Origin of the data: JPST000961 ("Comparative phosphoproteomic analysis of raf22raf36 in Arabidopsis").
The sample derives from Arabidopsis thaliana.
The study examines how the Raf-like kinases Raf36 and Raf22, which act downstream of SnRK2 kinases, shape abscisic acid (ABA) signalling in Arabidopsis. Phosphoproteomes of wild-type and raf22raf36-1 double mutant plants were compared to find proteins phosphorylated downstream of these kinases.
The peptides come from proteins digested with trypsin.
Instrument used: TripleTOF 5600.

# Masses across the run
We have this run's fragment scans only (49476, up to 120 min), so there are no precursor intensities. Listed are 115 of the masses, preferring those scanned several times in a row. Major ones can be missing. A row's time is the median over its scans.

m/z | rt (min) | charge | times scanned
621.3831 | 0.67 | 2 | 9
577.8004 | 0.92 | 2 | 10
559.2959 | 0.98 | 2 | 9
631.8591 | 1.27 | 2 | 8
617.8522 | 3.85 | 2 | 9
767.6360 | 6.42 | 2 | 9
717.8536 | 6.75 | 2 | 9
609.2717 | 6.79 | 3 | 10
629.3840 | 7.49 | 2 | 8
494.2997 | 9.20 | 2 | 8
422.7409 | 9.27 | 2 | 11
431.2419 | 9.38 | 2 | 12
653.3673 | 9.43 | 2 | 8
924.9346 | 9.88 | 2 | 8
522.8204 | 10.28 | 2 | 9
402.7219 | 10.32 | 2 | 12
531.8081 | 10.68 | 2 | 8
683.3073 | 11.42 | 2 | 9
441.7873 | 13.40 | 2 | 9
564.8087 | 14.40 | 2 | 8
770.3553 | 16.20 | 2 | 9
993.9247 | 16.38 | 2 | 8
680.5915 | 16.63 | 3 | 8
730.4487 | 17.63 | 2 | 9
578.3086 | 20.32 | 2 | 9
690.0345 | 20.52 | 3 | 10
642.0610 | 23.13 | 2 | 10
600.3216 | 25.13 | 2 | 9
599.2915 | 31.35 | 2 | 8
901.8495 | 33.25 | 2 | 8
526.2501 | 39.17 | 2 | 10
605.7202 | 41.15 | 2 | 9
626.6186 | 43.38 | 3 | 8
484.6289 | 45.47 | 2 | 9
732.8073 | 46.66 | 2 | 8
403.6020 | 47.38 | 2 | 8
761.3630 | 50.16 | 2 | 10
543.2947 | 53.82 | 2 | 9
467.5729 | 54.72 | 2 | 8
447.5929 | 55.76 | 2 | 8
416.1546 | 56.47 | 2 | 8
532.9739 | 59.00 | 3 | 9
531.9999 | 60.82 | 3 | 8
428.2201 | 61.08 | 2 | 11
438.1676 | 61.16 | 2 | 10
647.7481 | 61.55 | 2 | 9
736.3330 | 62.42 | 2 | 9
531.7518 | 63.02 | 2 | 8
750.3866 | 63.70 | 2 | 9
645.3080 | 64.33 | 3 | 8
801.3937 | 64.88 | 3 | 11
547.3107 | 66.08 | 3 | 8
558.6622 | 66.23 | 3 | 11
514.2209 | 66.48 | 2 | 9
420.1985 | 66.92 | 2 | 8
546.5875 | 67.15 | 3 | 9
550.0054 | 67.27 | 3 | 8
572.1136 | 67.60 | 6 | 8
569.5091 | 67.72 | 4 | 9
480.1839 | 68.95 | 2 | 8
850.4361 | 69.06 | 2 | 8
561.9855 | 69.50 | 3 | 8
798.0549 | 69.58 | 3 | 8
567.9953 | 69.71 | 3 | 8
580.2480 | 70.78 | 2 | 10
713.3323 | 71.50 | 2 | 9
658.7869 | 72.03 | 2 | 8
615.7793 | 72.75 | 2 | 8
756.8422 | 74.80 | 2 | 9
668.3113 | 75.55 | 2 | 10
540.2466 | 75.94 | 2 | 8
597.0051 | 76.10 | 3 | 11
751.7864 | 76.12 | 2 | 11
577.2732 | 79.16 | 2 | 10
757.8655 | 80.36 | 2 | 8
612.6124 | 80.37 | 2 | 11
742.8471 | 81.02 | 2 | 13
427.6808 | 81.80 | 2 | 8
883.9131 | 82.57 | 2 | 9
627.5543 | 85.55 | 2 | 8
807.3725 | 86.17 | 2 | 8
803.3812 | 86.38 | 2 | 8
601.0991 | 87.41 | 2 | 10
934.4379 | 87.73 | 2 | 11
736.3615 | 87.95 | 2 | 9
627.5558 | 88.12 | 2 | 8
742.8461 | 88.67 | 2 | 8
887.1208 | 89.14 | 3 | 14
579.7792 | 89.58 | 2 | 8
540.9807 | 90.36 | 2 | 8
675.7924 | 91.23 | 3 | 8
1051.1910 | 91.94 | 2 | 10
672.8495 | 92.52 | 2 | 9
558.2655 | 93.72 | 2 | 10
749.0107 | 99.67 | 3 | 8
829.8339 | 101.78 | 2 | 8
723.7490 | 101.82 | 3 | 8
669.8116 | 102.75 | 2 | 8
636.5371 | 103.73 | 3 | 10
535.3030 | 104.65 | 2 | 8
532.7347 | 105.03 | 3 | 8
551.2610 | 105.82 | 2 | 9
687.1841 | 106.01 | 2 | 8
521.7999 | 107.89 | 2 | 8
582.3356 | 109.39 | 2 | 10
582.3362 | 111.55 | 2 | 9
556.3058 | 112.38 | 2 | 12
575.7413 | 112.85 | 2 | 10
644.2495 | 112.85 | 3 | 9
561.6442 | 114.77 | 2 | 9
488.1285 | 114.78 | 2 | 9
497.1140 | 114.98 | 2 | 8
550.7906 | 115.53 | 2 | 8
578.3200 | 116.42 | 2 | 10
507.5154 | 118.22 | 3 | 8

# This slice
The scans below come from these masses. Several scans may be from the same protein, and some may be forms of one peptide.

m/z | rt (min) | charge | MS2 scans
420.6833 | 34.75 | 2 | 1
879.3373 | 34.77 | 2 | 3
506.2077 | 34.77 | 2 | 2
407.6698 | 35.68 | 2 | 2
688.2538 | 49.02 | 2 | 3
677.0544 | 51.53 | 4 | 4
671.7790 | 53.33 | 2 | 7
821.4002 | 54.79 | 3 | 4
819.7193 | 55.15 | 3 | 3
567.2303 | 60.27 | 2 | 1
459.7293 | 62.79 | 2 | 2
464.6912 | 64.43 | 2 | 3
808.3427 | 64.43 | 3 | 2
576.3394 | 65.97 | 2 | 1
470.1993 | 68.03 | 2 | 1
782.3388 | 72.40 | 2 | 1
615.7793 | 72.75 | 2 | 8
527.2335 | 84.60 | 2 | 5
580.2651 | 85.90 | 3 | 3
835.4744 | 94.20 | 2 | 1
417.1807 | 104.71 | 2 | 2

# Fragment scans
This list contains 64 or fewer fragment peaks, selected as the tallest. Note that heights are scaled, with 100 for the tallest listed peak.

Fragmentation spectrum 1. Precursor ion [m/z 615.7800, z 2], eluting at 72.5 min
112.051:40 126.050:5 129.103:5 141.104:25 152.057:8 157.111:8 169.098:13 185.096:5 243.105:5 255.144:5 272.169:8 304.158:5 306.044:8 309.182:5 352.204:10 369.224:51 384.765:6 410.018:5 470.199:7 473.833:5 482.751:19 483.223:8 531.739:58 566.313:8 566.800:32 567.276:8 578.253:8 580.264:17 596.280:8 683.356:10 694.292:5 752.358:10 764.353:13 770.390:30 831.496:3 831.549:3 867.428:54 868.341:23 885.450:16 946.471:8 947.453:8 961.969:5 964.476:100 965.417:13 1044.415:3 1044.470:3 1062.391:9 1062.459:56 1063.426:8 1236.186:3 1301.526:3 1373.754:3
Proposed peptides:
1. APPPSSTGS(ph)PPR - low, 55%
2. APPPSST(ph)GSPPR - low, 40%
The site of the modification is ambiguous.
Protein: DEAD-box ATP-dependent RNA helicase 14 (RH14, Q8H136)
Labelled peaks (best match):
a2	141.104
b2	169.098
y2-17	255.144
y2	272.169
y3-17	352.204
y3	369.224
y10-98^2+	482.751
y10^2+	531.739
precursor-98^2+	566.800
PPPSST internal	567.276
y11^2+	580.264
y7-98	683.356
y6	694.292
b9-98	764.353
y8-98	770.390
y9-98	867.428
y8	868.341
y10-98	964.476
y9	965.417
y10-18	1044.470
y10	1062.459

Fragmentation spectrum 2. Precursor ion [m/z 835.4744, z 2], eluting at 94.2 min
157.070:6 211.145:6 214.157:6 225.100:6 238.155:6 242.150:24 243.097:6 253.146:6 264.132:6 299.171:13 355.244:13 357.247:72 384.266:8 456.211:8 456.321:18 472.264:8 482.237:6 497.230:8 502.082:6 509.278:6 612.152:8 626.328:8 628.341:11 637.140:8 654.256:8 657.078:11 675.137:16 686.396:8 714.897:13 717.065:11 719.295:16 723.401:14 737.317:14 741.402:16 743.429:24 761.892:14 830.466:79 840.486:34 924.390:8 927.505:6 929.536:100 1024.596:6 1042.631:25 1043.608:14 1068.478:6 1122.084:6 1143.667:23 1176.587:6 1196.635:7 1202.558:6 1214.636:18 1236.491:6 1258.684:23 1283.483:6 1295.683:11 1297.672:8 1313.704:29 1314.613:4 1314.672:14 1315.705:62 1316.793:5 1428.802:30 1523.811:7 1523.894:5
Proposed peptides:
1. GAIIGDTIVSGTEVPIK - very high, 99%
Protein: Large ribosomal subunit protein uL2cz/uL2cy (rpl2-A, P56791)
Labelled peaks:
PI internal	211.145
a3	214.157
b3	242.150
y3	357.247
y4	456.321
b6-18	509.278
b7	628.341
y6	686.396
y14^2+	714.897
b8-18	723.401
b8	741.402
y7	743.429
y8	830.466
b9	840.486
b10	927.505
y9	929.536
y10-18	1024.596
y10	1042.631
y11	1143.667
b13-18	1196.635
b13	1214.636
y12	1258.684
b14-18	1295.683
b14	1313.704
y13	1315.705
y14	1428.802
b16	1523.811
y15-18	1523.894

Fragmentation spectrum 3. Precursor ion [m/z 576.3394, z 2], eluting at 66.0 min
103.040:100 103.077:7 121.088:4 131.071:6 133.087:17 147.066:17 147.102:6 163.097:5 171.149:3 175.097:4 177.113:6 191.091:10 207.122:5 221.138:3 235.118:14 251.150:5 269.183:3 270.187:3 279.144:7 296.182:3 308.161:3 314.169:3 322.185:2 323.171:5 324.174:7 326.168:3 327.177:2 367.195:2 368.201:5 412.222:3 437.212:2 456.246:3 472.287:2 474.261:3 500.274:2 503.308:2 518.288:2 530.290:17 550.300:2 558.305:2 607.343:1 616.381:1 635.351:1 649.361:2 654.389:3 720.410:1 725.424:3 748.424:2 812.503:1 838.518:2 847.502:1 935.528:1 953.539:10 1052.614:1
Proposed peptides:
1. VVDLAHLVASK - high, 90%
Protein: Glyceraldehyde-3-phosphate dehydrogenase GAPB, chloroplastic (GAPB, P25857)
Labelled peaks:
a2	171.149
b3	314.169
y10-17^2+	518.288
b6	635.351
y6	654.389
y7	725.424
b7	748.424
y8	838.518
b8	847.502
y9-18	935.528
y9	953.539
y10	1052.614

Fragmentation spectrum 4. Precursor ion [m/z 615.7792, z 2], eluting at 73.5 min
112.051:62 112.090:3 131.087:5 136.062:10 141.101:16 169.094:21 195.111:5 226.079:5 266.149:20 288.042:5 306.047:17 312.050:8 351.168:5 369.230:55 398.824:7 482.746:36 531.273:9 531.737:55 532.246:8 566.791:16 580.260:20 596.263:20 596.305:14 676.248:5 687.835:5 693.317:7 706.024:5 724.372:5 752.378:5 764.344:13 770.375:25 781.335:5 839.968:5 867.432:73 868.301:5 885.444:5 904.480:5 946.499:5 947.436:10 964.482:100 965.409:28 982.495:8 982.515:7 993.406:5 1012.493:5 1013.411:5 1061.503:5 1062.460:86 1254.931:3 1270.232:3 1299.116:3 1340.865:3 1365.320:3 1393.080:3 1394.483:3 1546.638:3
Proposed peptides:
1. APPPSSTGS(ph)PPR - low, 60%
2. APPPSST(ph)GSPPR - very low, 35%
The site of the modification is ambiguous.
Protein: DEAD-box ATP-dependent RNA helicase 14 (RH14, Q8H136)
Labelled peaks (best match):
a2	141.101
b2	169.094
PP internal	195.111
b3	266.149
y3	369.230
y10-98^2+	482.746
y11-98^2+	531.273
y10^2+	531.737
precursor-98^2+	566.791
y11^2+	580.260
y6-98	596.305
b9-98	764.344
y8-98	770.375
y7	781.335
y9-98	867.432
y10-98	964.482
y9	965.409
y10	1062.460

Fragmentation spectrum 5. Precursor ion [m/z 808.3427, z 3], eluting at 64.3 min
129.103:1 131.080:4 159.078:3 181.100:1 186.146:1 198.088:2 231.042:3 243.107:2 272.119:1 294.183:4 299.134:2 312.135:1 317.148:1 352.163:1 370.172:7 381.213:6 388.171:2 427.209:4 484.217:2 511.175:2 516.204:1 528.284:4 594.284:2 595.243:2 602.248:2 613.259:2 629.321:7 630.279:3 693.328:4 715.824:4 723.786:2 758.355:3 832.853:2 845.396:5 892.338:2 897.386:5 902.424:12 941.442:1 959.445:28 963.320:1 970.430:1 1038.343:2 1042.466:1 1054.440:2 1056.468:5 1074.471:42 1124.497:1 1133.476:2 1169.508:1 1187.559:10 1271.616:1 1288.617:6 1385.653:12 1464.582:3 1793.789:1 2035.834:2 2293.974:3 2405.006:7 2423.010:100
Proposed peptides:
1. GTGTANQC(gsh)PTIDGGSETFSFK - high, 90%
Protein: Oxygen-evolving enhancer protein 1-1, chloroplastic (PSBO1, P23321) (or a close relative)
Labelled peaks:
y1-18	129.103
a2	131.080
b2	159.078
b3-18	198.088
NQ internal	243.107
y2	294.183
b4-18	299.134
b4	317.148
b5-18	370.172
y3	381.213
b6-18	484.217
y4	528.284
y11^2+	594.284
b7-17	613.259
y5	629.321
b7	630.279
y13^2+	693.328
y7	845.396
y14^2+	897.386
y8	902.424
y9-18	941.442
y9	959.445
b8	1038.343
y10-18	1056.468
y10	1074.471
y11	1187.559
y12	1288.617
y13	1385.653
b12	1464.582
y16	2035.834
precursor	2423.010

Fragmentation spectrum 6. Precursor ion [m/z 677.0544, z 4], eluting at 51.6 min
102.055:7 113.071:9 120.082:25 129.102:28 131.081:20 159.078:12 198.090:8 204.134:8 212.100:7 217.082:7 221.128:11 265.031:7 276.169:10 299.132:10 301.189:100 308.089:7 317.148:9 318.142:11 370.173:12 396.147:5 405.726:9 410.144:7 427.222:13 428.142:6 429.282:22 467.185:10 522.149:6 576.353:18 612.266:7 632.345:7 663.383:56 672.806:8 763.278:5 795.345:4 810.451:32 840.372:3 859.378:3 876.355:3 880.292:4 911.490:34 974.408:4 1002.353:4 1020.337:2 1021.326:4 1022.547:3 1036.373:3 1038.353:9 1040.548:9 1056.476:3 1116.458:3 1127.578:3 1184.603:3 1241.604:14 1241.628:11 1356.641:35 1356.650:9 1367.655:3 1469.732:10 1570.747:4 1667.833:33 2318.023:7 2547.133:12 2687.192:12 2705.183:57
Against scan 5, this peptide measures about 282.18 Da heavier. The peaks in common include that scan's b2, b4 and b8. Moved by the same mass: scan 5's y2 to 576.353 (y5 here), y3 to 663.383 (y6 here), y4 to 810.451 (y7 here), y5 to 911.490 (y8 here), y7 to 1127.578 (y10 here).
Proposed peptides:
1. GTGTANQC(gsh)PTIDGGSETFSFKPGK - high, 85%
2. something else - very low, 15%
Protein: Oxygen-evolving enhancer protein 1-1, chloroplastic (PSBO1, P23321)
Labelled peaks:
immonium E	102.055
immonium F	120.082
y1-18	129.102
a2	131.081
b2	159.078
b3-18	198.090
y2	204.134
SE internal	217.082
FK internal	276.169
b4-18	299.132
y3	301.189
b4	317.148
b5-18	370.173
y7^2+	405.726
PTID internal	427.222
y4	429.282
y5	576.353
b7-18	612.266
y6	663.383
precursor-17^4+	672.806
y7	810.451
y8	911.490
b8-18	1020.337
b8-17	1021.326
y9-18	1022.547
b8	1038.353
y9	1040.548
y10	1127.578
y11	1184.603
y12	1241.628
y13	1356.641
y14	1469.732
y15	1570.747
y16	1667.833
y19	2318.023
y22	2547.133
precursor	2705.183

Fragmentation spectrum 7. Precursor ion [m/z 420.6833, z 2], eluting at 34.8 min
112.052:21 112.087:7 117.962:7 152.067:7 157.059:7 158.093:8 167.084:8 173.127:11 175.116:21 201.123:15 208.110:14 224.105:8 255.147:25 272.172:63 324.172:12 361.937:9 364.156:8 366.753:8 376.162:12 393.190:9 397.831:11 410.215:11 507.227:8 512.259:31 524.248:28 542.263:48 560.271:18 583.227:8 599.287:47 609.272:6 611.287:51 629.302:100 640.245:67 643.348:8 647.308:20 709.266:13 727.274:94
Proposed peptides:
1. ISGGSS(ph)PR - high, 90%
2. ISGGS(ph)SPR - very low, 10%
The site of the modification is ambiguous.
Protein: RNA-binding (RRM/RBD/RNP motifs) family protein (At3g20890, F4IWB2)
Labelled peaks (best match):
immonium R-17	112.087
y1-17	158.093
a2	173.127
y1	175.116
b2	201.123
y2-17	255.147
y2	272.172
y6-98	542.263
y5	583.227
y7-98	629.302
y6	640.245
y7-18	709.266
y7	727.274

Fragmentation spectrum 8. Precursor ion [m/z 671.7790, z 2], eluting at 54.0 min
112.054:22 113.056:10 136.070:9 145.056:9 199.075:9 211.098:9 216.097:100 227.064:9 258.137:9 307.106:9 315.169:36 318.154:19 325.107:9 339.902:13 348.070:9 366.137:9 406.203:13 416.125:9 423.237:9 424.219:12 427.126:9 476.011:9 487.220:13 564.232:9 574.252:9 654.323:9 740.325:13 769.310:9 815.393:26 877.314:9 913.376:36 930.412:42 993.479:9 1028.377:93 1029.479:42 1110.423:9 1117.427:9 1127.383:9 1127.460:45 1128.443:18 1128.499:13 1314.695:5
Proposed peptides:
1. SQVDGSTEQS(ph)PK - high, 85%
2. SQVDGST(ph)EQSPK - very low, 5%
The site of the modification is ambiguous.
Protein: Pre-mRNA-processing factor 39-1 (PRP39-1, Q93ZR3)
Labelled peaks (best match):
b2-17	199.075
b2	216.097
b3	315.169
b5	487.220
y10^2+	564.232
b6	574.252
y6	769.310
y8-98	815.393
y8	913.376
y9-98	930.412
y9	1028.377
y10-98	1029.479
y10-17	1110.423
y10	1127.460

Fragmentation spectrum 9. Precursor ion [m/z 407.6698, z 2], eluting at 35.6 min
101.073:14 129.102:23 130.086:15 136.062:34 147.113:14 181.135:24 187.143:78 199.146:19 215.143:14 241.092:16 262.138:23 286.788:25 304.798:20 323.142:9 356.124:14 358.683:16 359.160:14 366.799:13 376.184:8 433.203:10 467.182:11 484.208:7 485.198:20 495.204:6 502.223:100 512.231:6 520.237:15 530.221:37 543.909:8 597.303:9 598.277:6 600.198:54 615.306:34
Proposed peptides:
1. TLS(ph)GNDK - very high, 99%
Protein: Splicing factor-like protein 1 (SF1, Q9LU44)
Labelled peaks:
y1-18	129.102
y1-17	130.086
y1	147.113
a2	187.143
b2	215.143
y2	262.138
precursor-98^2+	358.683
y3-17	359.160
y3	376.184
y4	433.203
y5-98	502.223
y5	600.198
y6-98	615.306

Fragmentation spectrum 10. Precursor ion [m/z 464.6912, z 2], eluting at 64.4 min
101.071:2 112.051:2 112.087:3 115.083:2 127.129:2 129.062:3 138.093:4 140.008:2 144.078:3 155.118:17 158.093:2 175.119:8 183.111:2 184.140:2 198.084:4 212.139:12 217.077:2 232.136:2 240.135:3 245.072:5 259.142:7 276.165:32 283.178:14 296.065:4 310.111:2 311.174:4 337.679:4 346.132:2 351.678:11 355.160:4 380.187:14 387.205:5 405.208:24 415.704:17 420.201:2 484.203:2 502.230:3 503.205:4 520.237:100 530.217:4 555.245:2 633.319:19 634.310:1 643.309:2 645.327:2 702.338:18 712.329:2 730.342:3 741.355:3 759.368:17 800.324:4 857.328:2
Proposed peptides:
1. AGS(ph)IDETR - very high, 99%
Protein: Eukaryotic translation initiation factor 4B1 (EIF4B1, Q9LIN5)
Labelled peaks:
a2	101.071
immonium R-17	112.087
y1-17	158.093
y1	175.119
b3-98	198.084
y2-17	259.142
y2	276.165
b3	296.065
b4-98	311.174
y6-98^2+	351.678
y7-98^2+	380.187
y3-18	387.205
y3	405.208
precursor-98^2+	415.704
y4-18	502.230
y4-17	503.205
y4	520.237
b6-98	555.245
y5	633.319
y6-98	702.338
y7-98	759.368
y6	800.324
y7	857.328

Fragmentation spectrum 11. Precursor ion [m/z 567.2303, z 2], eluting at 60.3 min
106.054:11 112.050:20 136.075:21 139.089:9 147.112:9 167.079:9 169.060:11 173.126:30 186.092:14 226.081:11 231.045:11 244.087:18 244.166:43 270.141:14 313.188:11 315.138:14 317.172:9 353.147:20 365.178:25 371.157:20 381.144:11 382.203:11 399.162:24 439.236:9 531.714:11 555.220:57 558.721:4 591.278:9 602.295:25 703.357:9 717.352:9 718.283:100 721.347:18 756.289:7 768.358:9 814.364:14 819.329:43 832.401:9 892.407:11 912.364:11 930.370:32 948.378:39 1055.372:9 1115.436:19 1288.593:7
Proposed peptides:
1. ANETYGSS(ph)PK - high, 95%
Protein: Thiocyanate methyltransferase 1 (HOL1, Q0WP12) (or a close relative)
Labelled peaks:
immonium Y	136.075
y1	147.112
b2-17	169.060
y2	244.166
y3-98	313.188
y9^2+	531.714
y5	555.220
precursor-17^2+	558.721
y6	718.283
y7-98	721.347
y7	819.329
y8-18	930.370
y8	948.378

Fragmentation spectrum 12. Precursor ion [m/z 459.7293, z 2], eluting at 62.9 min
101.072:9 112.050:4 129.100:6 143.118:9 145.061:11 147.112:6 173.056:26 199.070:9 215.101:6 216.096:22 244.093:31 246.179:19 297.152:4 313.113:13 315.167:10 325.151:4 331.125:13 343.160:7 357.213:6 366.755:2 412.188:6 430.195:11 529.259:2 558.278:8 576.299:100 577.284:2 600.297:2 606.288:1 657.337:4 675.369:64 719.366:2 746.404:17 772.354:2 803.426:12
Proposed peptides:
1. N(deam)GAVDSQVK - very high, 99%
Protein: Large ribosomal subunit protein uL2cz/uL2cy (rpl2-A, P56791)
Labelled peaks:
immonium Q	101.072
y1-18	129.100
a2	145.061
y1	147.112
b2	173.056
VD internal	215.101
a3	216.096
b3	244.093
y2	246.179
DSQ-18 internal	313.113
a4	315.167
b4-18	325.151
DSQ internal	331.125
b4	343.160
y3-17	357.213
VDSQ internal	430.195
y5-18	558.278
y5	576.299
y6	675.369
y7	746.404
b8	772.354
y8	803.426

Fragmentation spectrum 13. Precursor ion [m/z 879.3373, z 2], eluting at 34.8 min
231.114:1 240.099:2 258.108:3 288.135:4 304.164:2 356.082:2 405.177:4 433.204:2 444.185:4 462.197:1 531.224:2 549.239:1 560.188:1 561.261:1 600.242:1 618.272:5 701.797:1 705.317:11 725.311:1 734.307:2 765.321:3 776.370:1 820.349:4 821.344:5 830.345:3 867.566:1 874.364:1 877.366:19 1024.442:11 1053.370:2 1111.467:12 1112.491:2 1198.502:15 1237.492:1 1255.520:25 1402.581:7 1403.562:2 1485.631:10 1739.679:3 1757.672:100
Proposed peptides:
1. S(ph)STFGSSFGDSGQEER - low, 40%
2. SST(ph)FGSSFGDSGQEER - very low, 35%
3. SS(ph)TFGSSFGDSGQEER - very low, 25%
The site of the modification is ambiguous.
Protein: Eukaryotic translation initiation factor 4B1 (EIF4B1, Q9LIN5)
Labelled peaks (best match):
b3-98	258.108
y2	304.164
b3	356.082
b4-98	405.177
y3	433.204
b5-98	462.197
b6-98	549.239
y4	561.261
y5	618.272
y13^2+	701.797
y6	705.317
y7	820.349
precursor-98^2+	830.345
y8	877.366
y9	1024.442
b10	1053.370
y10	1111.467
y11	1198.502
y12-18	1237.492
y12	1255.520
y13	1402.581
y14-18	1485.631
precursor	1757.672

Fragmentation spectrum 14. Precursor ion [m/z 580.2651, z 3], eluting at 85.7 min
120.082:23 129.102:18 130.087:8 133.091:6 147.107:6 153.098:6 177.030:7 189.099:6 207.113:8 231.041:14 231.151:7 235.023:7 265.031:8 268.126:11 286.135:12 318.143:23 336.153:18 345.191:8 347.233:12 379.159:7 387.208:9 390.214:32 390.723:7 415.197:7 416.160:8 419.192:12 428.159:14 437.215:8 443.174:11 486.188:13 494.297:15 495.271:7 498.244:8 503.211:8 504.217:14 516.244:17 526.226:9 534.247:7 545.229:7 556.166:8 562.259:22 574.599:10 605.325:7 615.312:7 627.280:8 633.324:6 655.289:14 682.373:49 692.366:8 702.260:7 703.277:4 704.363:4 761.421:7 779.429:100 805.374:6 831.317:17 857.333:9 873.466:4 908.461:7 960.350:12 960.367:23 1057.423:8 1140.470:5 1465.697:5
Proposed peptides:
1. KFC(gsh)FEPTSFTVK - low, 40%
2. something else - low, 60%
Protein: Oxygen-evolving enhancer protein 1-1, chloroplastic (PSBO1, P23321) (or a close relative), if the peptide is right
Labelled peaks:
immonium F	120.082
y1-18	129.102
y1-17	130.087
TSF-18 internal	318.143
TSF internal	336.153
y3	347.233
y7^2+	390.214
b4^2+	416.160
y4	494.297
precursor-17^3+	574.599
PTSFTV internal	633.324
y6	682.373
y7-18	761.421
y7	779.429
b4	831.317
y8	908.461
b5	960.367
b6	1057.423
b7-18	1140.470

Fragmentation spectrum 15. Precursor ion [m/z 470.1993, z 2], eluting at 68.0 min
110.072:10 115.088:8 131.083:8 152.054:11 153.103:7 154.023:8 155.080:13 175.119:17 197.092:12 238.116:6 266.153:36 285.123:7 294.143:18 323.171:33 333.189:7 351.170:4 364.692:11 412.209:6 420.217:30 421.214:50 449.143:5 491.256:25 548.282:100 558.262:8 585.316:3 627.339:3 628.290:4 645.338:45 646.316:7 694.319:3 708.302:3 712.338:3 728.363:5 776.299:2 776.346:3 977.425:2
Proposed peptides:
1. (ac)-AT(ph)PGASSAR - very high, 99%
Protein: 14-3-3-like protein GF14 chi (GRF1, P42643)
Labelled peaks:
y1	175.119
b2-98	197.092
b3-98	294.143
y7^2+	323.171
y3	333.189
b4-98	351.170
y8-98^2+	364.692
y4	420.217
precursor-98^2+	421.214
b4	449.143
y5	491.256
y6	548.282
y7	645.338
y8-98	728.363

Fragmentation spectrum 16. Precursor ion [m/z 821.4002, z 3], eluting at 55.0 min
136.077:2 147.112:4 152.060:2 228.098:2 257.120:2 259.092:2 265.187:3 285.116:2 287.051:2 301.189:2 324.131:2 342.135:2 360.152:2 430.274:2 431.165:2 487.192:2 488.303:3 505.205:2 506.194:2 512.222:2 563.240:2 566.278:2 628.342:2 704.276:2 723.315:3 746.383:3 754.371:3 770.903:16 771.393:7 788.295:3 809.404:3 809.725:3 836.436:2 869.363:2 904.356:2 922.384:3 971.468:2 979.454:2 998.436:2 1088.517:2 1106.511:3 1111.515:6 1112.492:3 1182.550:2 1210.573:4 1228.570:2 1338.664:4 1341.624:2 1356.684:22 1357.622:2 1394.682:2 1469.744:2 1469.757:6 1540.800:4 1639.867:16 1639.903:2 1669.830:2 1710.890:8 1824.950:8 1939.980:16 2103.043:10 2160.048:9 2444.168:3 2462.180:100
Proposed peptides:
1. GGSTGYDNAVALPAGGRGDEEELVK - very high, 99%
Protein: Oxygen-evolving enhancer protein 1-1, chloroplastic (PSBO1, P23321)
Labelled peaks:
immonium Y	136.077
y1	147.112
EE internal	259.092
b4-18	285.116
b5-18	342.135
b5	360.152
y4	488.303
b6-18	505.205
y10^2+	566.278
y6	746.383
y22^3+	754.371
y15^2+	770.903
b10	922.384
b12-18	1088.517
b12	1106.511
y13-18	1338.664
y13	1356.684
y14	1469.757
y15	1540.800
y16	1639.867
y17	1710.890
y18	1824.950
y19	1939.980
y20	2103.043
y21	2160.048
precursor	2462.180

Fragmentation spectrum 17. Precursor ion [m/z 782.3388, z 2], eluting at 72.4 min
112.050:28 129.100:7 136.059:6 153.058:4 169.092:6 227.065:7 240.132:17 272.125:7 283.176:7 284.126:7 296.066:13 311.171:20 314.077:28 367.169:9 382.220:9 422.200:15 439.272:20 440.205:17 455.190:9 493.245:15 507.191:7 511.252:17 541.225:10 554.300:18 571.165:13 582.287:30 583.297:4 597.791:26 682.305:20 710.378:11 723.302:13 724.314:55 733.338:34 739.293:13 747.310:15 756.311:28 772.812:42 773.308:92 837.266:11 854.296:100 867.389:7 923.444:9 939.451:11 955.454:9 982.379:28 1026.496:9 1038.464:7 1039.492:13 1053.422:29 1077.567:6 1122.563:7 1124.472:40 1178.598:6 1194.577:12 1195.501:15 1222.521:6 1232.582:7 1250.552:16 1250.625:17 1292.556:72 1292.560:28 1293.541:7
Proposed peptides:
1. EAAPAAAKPADEQQS(ph) - very high, 99%
Protein: 14-3-3-like protein GF14 chi (GRF1, P42643)
Labelled peaks:
b3	272.125
PAD internal	284.126
y2-18	296.066
AAPA internal	311.171
y2	314.077
b5-18	422.200
b6-18	493.245
b6	511.252
PADEQ internal	541.225
y4	571.165
b7	582.287
y12-98^2+	597.791
y13^2+	682.305
b8	710.378
precursor-98^2+	733.338
y7-98	756.311
y7-17	837.266
y7	854.296
y9-98	955.454
y8	982.379
y10-98	1026.496
y9	1053.422
b12	1122.563
y10	1124.472
y12-98	1194.577
y11	1195.501
b13-18	1232.582
b13	1250.625
y12	1292.556

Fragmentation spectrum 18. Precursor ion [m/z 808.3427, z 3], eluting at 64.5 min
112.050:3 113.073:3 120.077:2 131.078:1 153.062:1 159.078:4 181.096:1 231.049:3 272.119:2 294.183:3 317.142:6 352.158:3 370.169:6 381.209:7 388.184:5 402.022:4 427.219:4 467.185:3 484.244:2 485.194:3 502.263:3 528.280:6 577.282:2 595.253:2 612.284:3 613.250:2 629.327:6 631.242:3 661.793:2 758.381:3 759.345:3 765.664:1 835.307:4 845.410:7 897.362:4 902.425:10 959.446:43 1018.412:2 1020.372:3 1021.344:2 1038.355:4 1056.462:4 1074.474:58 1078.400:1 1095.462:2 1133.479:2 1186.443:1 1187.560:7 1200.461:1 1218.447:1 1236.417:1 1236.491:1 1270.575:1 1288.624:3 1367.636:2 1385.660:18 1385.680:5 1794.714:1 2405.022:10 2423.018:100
The same precursor as scan 5 and at about the same time. The peaks in common include scan 5's y5, y7, y8, y9, y10, y11, y12 and y13.
Proposed peptides:
1. GTGTANQC(gsh)PTIDGGSETFSFK - high, 90%
Protein: Oxygen-evolving enhancer protein 1-1, chloroplastic (PSBO1, P23321) (or a close relative)
Labelled peaks:
b2	159.078
y2	294.183
b4	317.142
b5-18	370.169
y3	381.209
b5	388.184
PTID internal	427.219
b6-17	485.194
y4	528.280
b7-18	612.284
b7-17	613.250
y5	629.327
y6	758.381
y7	845.410
y14^2+	897.362
y8	902.425
y9	959.446
y16^2+	1018.412
b8-17	1021.344
b8	1038.355
y10-18	1056.462
y10	1074.474
y18-18^2+	1095.462
y11	1187.560
b10-18	1218.447
y12-18	1270.575
y12	1288.624
y13-18	1367.636
y13	1385.660
b16	1794.714
precursor	2423.018

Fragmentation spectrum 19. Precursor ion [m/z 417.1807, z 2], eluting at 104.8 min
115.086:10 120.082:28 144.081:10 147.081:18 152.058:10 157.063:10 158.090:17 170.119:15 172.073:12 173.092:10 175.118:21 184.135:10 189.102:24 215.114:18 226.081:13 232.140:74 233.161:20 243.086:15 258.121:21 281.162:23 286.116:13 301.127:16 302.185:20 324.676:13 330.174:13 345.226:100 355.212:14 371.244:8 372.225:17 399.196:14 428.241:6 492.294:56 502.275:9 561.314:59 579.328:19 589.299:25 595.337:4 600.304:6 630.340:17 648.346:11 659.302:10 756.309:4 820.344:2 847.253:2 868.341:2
Proposed peptides:
1. SSS(ph)FIGR - low, 60%
2. SS(ph)SFIGR - very low, 25%
3. S(ph)SSFIGR - very low, 5%
4. S(ph)SSFLGR - very low, 5%
Protein: ARF guanine-nucleotide exchange factor GNL1 (GNL1, Q9FLY5)
Labelled peaks (best match):
immonium F	120.082
b2-18	157.063
y1-17	158.090
y1	175.118
y2-17	215.114
y2	232.140
y5-98^2+	281.162
y6-98^2+	324.676
y3	345.226
y4	492.294
y5-98	561.314
y6-98	648.346
y5	659.302

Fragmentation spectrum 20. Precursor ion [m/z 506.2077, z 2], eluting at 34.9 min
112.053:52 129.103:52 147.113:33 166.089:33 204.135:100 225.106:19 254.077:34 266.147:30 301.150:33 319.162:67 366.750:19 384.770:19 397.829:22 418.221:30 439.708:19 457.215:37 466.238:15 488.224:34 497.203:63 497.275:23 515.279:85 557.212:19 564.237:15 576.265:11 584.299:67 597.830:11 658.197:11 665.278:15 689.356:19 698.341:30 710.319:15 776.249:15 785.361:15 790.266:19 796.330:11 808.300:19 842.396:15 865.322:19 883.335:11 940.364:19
Proposed peptides:
1. AGSNS(ph)PVDGK - very high, 99%
Protein: Nuclear poly(A) polymerase 1 (PAPS1, Q9LMT2)
Labelled peaks:
y1-18	129.103
y1	147.113
y2	204.135
y3-18	301.150
y3	319.162
y4	418.221
precursor-98^2+	457.215
precursor-18^2+	497.203
y5-18	497.275
y5	515.279
y6-98	584.299
y7-98	698.341
b8-98	710.319
b8-18	790.266
y7	796.330
b8	808.300
y9-98	842.396
b9	865.322
y9	940.364

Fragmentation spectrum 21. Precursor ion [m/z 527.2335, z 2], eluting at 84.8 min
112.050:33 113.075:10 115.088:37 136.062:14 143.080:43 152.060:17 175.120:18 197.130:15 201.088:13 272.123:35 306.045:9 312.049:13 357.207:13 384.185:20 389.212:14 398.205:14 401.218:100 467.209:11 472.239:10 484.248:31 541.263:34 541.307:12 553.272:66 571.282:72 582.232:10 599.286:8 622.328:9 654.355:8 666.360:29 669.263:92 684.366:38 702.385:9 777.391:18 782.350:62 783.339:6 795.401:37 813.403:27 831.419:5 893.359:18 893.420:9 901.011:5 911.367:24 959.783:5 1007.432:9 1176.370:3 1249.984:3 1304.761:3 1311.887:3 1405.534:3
Proposed peptides:
1. AAEIST(ph)PER - very high, 99%
Protein: Sister chromatid cohesion protein PDS5 homolog C (PDS5C, Q8GUP3)
Labelled peaks:
a2	115.088
b2	143.080
y1	175.120
AE internal	201.088
b3	272.123
y3-17	384.185
y3	401.218
b5	472.239
y4-98	484.248
y5-98	571.282
y4	582.232
y5	669.263
y6-98	684.366
y6	782.350
y7-98	813.403
y7-18	893.359

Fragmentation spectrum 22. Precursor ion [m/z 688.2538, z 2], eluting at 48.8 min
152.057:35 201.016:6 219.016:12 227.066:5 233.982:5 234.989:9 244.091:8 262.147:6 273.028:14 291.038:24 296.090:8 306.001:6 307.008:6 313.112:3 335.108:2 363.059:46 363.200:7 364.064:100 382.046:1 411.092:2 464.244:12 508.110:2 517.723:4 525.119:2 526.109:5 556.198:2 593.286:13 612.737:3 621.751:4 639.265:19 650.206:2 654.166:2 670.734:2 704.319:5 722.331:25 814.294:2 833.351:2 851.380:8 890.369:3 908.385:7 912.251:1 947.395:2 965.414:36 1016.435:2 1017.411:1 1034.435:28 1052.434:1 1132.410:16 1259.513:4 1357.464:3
Proposed peptides:
1. DQS(ph)GGEEETTSR - very high, 99%
Protein: Splicing factor-like protein 1 (SF1, Q9LU44)
Labelled peaks:
b2-17	227.066
b2	244.091
y2	262.147
b3-98	313.112
y3	363.200
b3	411.092
y4	464.244
b5-17	508.110
y10-98^2+	517.723
b6-98	556.198
y5	593.286
precursor-98^2+	639.265
b6	654.166
y6-18	704.319
y6	722.331
b8-98	814.294
y7-18	833.351
y7	851.380
y8-18	890.369
y8	908.385
b8	912.251
y9-18	947.395
y9	965.414
y10-98	1034.435
y10	1132.410

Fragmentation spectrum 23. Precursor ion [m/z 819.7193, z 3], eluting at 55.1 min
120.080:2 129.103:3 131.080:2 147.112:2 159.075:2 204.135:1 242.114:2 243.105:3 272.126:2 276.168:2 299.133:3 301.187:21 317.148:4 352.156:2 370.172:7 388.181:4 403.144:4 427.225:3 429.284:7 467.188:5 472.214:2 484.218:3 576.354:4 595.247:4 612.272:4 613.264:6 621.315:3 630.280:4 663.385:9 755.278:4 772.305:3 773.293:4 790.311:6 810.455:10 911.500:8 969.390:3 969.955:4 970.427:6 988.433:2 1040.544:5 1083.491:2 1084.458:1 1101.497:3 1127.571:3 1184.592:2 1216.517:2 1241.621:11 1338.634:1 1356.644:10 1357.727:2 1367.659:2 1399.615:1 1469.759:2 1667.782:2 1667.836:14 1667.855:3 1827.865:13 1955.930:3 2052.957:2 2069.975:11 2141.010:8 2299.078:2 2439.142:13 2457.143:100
Compared with scan 6, this peptide measures about 248.05 Da lighter. The peaks in common include that scan's y7, y8, y9, y10, y11, y12, y13 and y16. Moved by the same mass: scan 6's b8 to 790.311, y19 to 2069.975, y22 to 2299.078.
Proposed peptides:
1. GTGTANQC(cam)PTIDGGSETFSFKPGK - very high, 99%
Protein: Oxygen-evolving enhancer protein 1-1, chloroplastic (PSBO1, P23321)
Labelled peaks:
immonium F	120.080
y1-18	129.103
a2	131.080
y1	147.112
b2	159.075
y2	204.135
b4-18	299.133
y3	301.187
b4	317.148
b5-18	370.172
b5	388.181
NQC(cam) internal	403.144
y4	429.284
b6-18	484.218
y5	576.354
b7-18	612.272
b7-17	613.264
y12^2+	621.315
b7	630.280
y6	663.385
b8-18	772.305
b8-17	773.293
b8	790.311
y7	810.455
y8	911.500
y18-17^2+	969.955
b10	988.433
y9	1040.544
b11-18	1083.491
b11-17	1084.458
b11	1101.497
y10	1127.571
y11	1184.592
b12	1216.517
y12	1241.621
y13-18	1338.634
y13	1356.644
b15-18	1399.615
y16	1667.836
y17	1827.865
y18	1955.930
y19-17	2052.957
y19	2069.975
y20	2141.010
y22	2299.078
precursor	2457.143

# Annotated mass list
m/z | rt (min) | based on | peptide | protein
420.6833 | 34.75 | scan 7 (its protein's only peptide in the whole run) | ISGGSS(ph)PR (site uncertain) | RNA-binding (RRM/RBD/RNP motifs) family protein (F4IWB2) (rests on one peptide)
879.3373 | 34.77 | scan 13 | S(ph)STFGSSFGDSGQEER (site uncertain) | EIF4B1
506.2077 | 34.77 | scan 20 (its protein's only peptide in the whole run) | AGSNS(ph)PVDGK | PAPS1 (rests on one peptide)
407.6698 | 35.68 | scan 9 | TLS(ph)GNDK | SF1
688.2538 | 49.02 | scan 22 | DQS(ph)GGEEETTSR | SF1
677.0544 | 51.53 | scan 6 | GTGTANQC(gsh)PTIDGGSETFSFKPGK | PSBO1
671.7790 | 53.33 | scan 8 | SQVDGSTEQS(ph)PK (site uncertain) | PRP39-1
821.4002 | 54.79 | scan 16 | GGSTGYDNAVALPAGGRGDEEELVK | PSBO1
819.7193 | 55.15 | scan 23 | GTGTANQC(cam)PTIDGGSETFSFKPGK | PSBO1
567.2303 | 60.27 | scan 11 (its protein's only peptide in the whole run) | ANETYGSS(ph)PK | HOL1 (or a close relative) (rests on one peptide)
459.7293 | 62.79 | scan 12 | N(deam)GAVDSQVK | rpl2-A
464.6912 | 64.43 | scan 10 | AGS(ph)IDETR | EIF4B1
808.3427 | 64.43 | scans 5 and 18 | GTGTANQC(gsh)PTIDGGSETFSFK | PSBO1 (or a close relative)
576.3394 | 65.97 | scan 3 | VVDLAHLVASK | GAPB
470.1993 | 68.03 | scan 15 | (ac)-AT(ph)PGASSAR | GRF1
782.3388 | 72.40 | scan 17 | EAAPAAAKPADEQQS(ph) | GRF1
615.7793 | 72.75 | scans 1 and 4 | APPPSSTGS(ph)PPR (site uncertain) | RH14
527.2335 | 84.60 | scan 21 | AAEIST(ph)PER | PDS5C
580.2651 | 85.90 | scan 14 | KFC(gsh)FEPTSFTVK (only a guess) | PSBO1 (or a close relative), if the peptide is right
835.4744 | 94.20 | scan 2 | GAIIGDTIVSGTEVPIK | rpl2-A
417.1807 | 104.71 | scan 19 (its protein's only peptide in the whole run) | SSS(ph)FIGR (site uncertain) | GNL1 (rests on one peptide)

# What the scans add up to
- Scans 2 and 12: 2 peptides of Large ribosomal subunit protein uL2cz/uL2cy (rpl2-A, P56791). These scans cover residues 15-23 and 107-123 of its 274 residues.
- Scans 5, 6, 16, 18 and 23: 3 peptides of Oxygen-evolving enhancer protein 1-1, chloroplastic (PSBO1, P23321). These scans cover residues 107-130 and 248-272 of its 332 residues. 1 of the peptides could also come from a close relative. Scan 14 may belong here too.
- Scans 9 and 22: 2 peptides of Splicing factor-like protein 1 (SF1, Q9LU44). These scans cover residues 75-93 of its 804 residues.
- Scans 10 and 13: 2 peptides of Eukaryotic translation initiation factor 4B1 (EIF4B1, Q9LIN5). These scans cover residues 237-252 and 478-485 of its 532 residues.
- Scans 15 and 17: 2 peptides of 14-3-3-like protein GF14 chi (GRF1, P42643). These scans cover residues 2-10 and 253-267 of its 267 residues.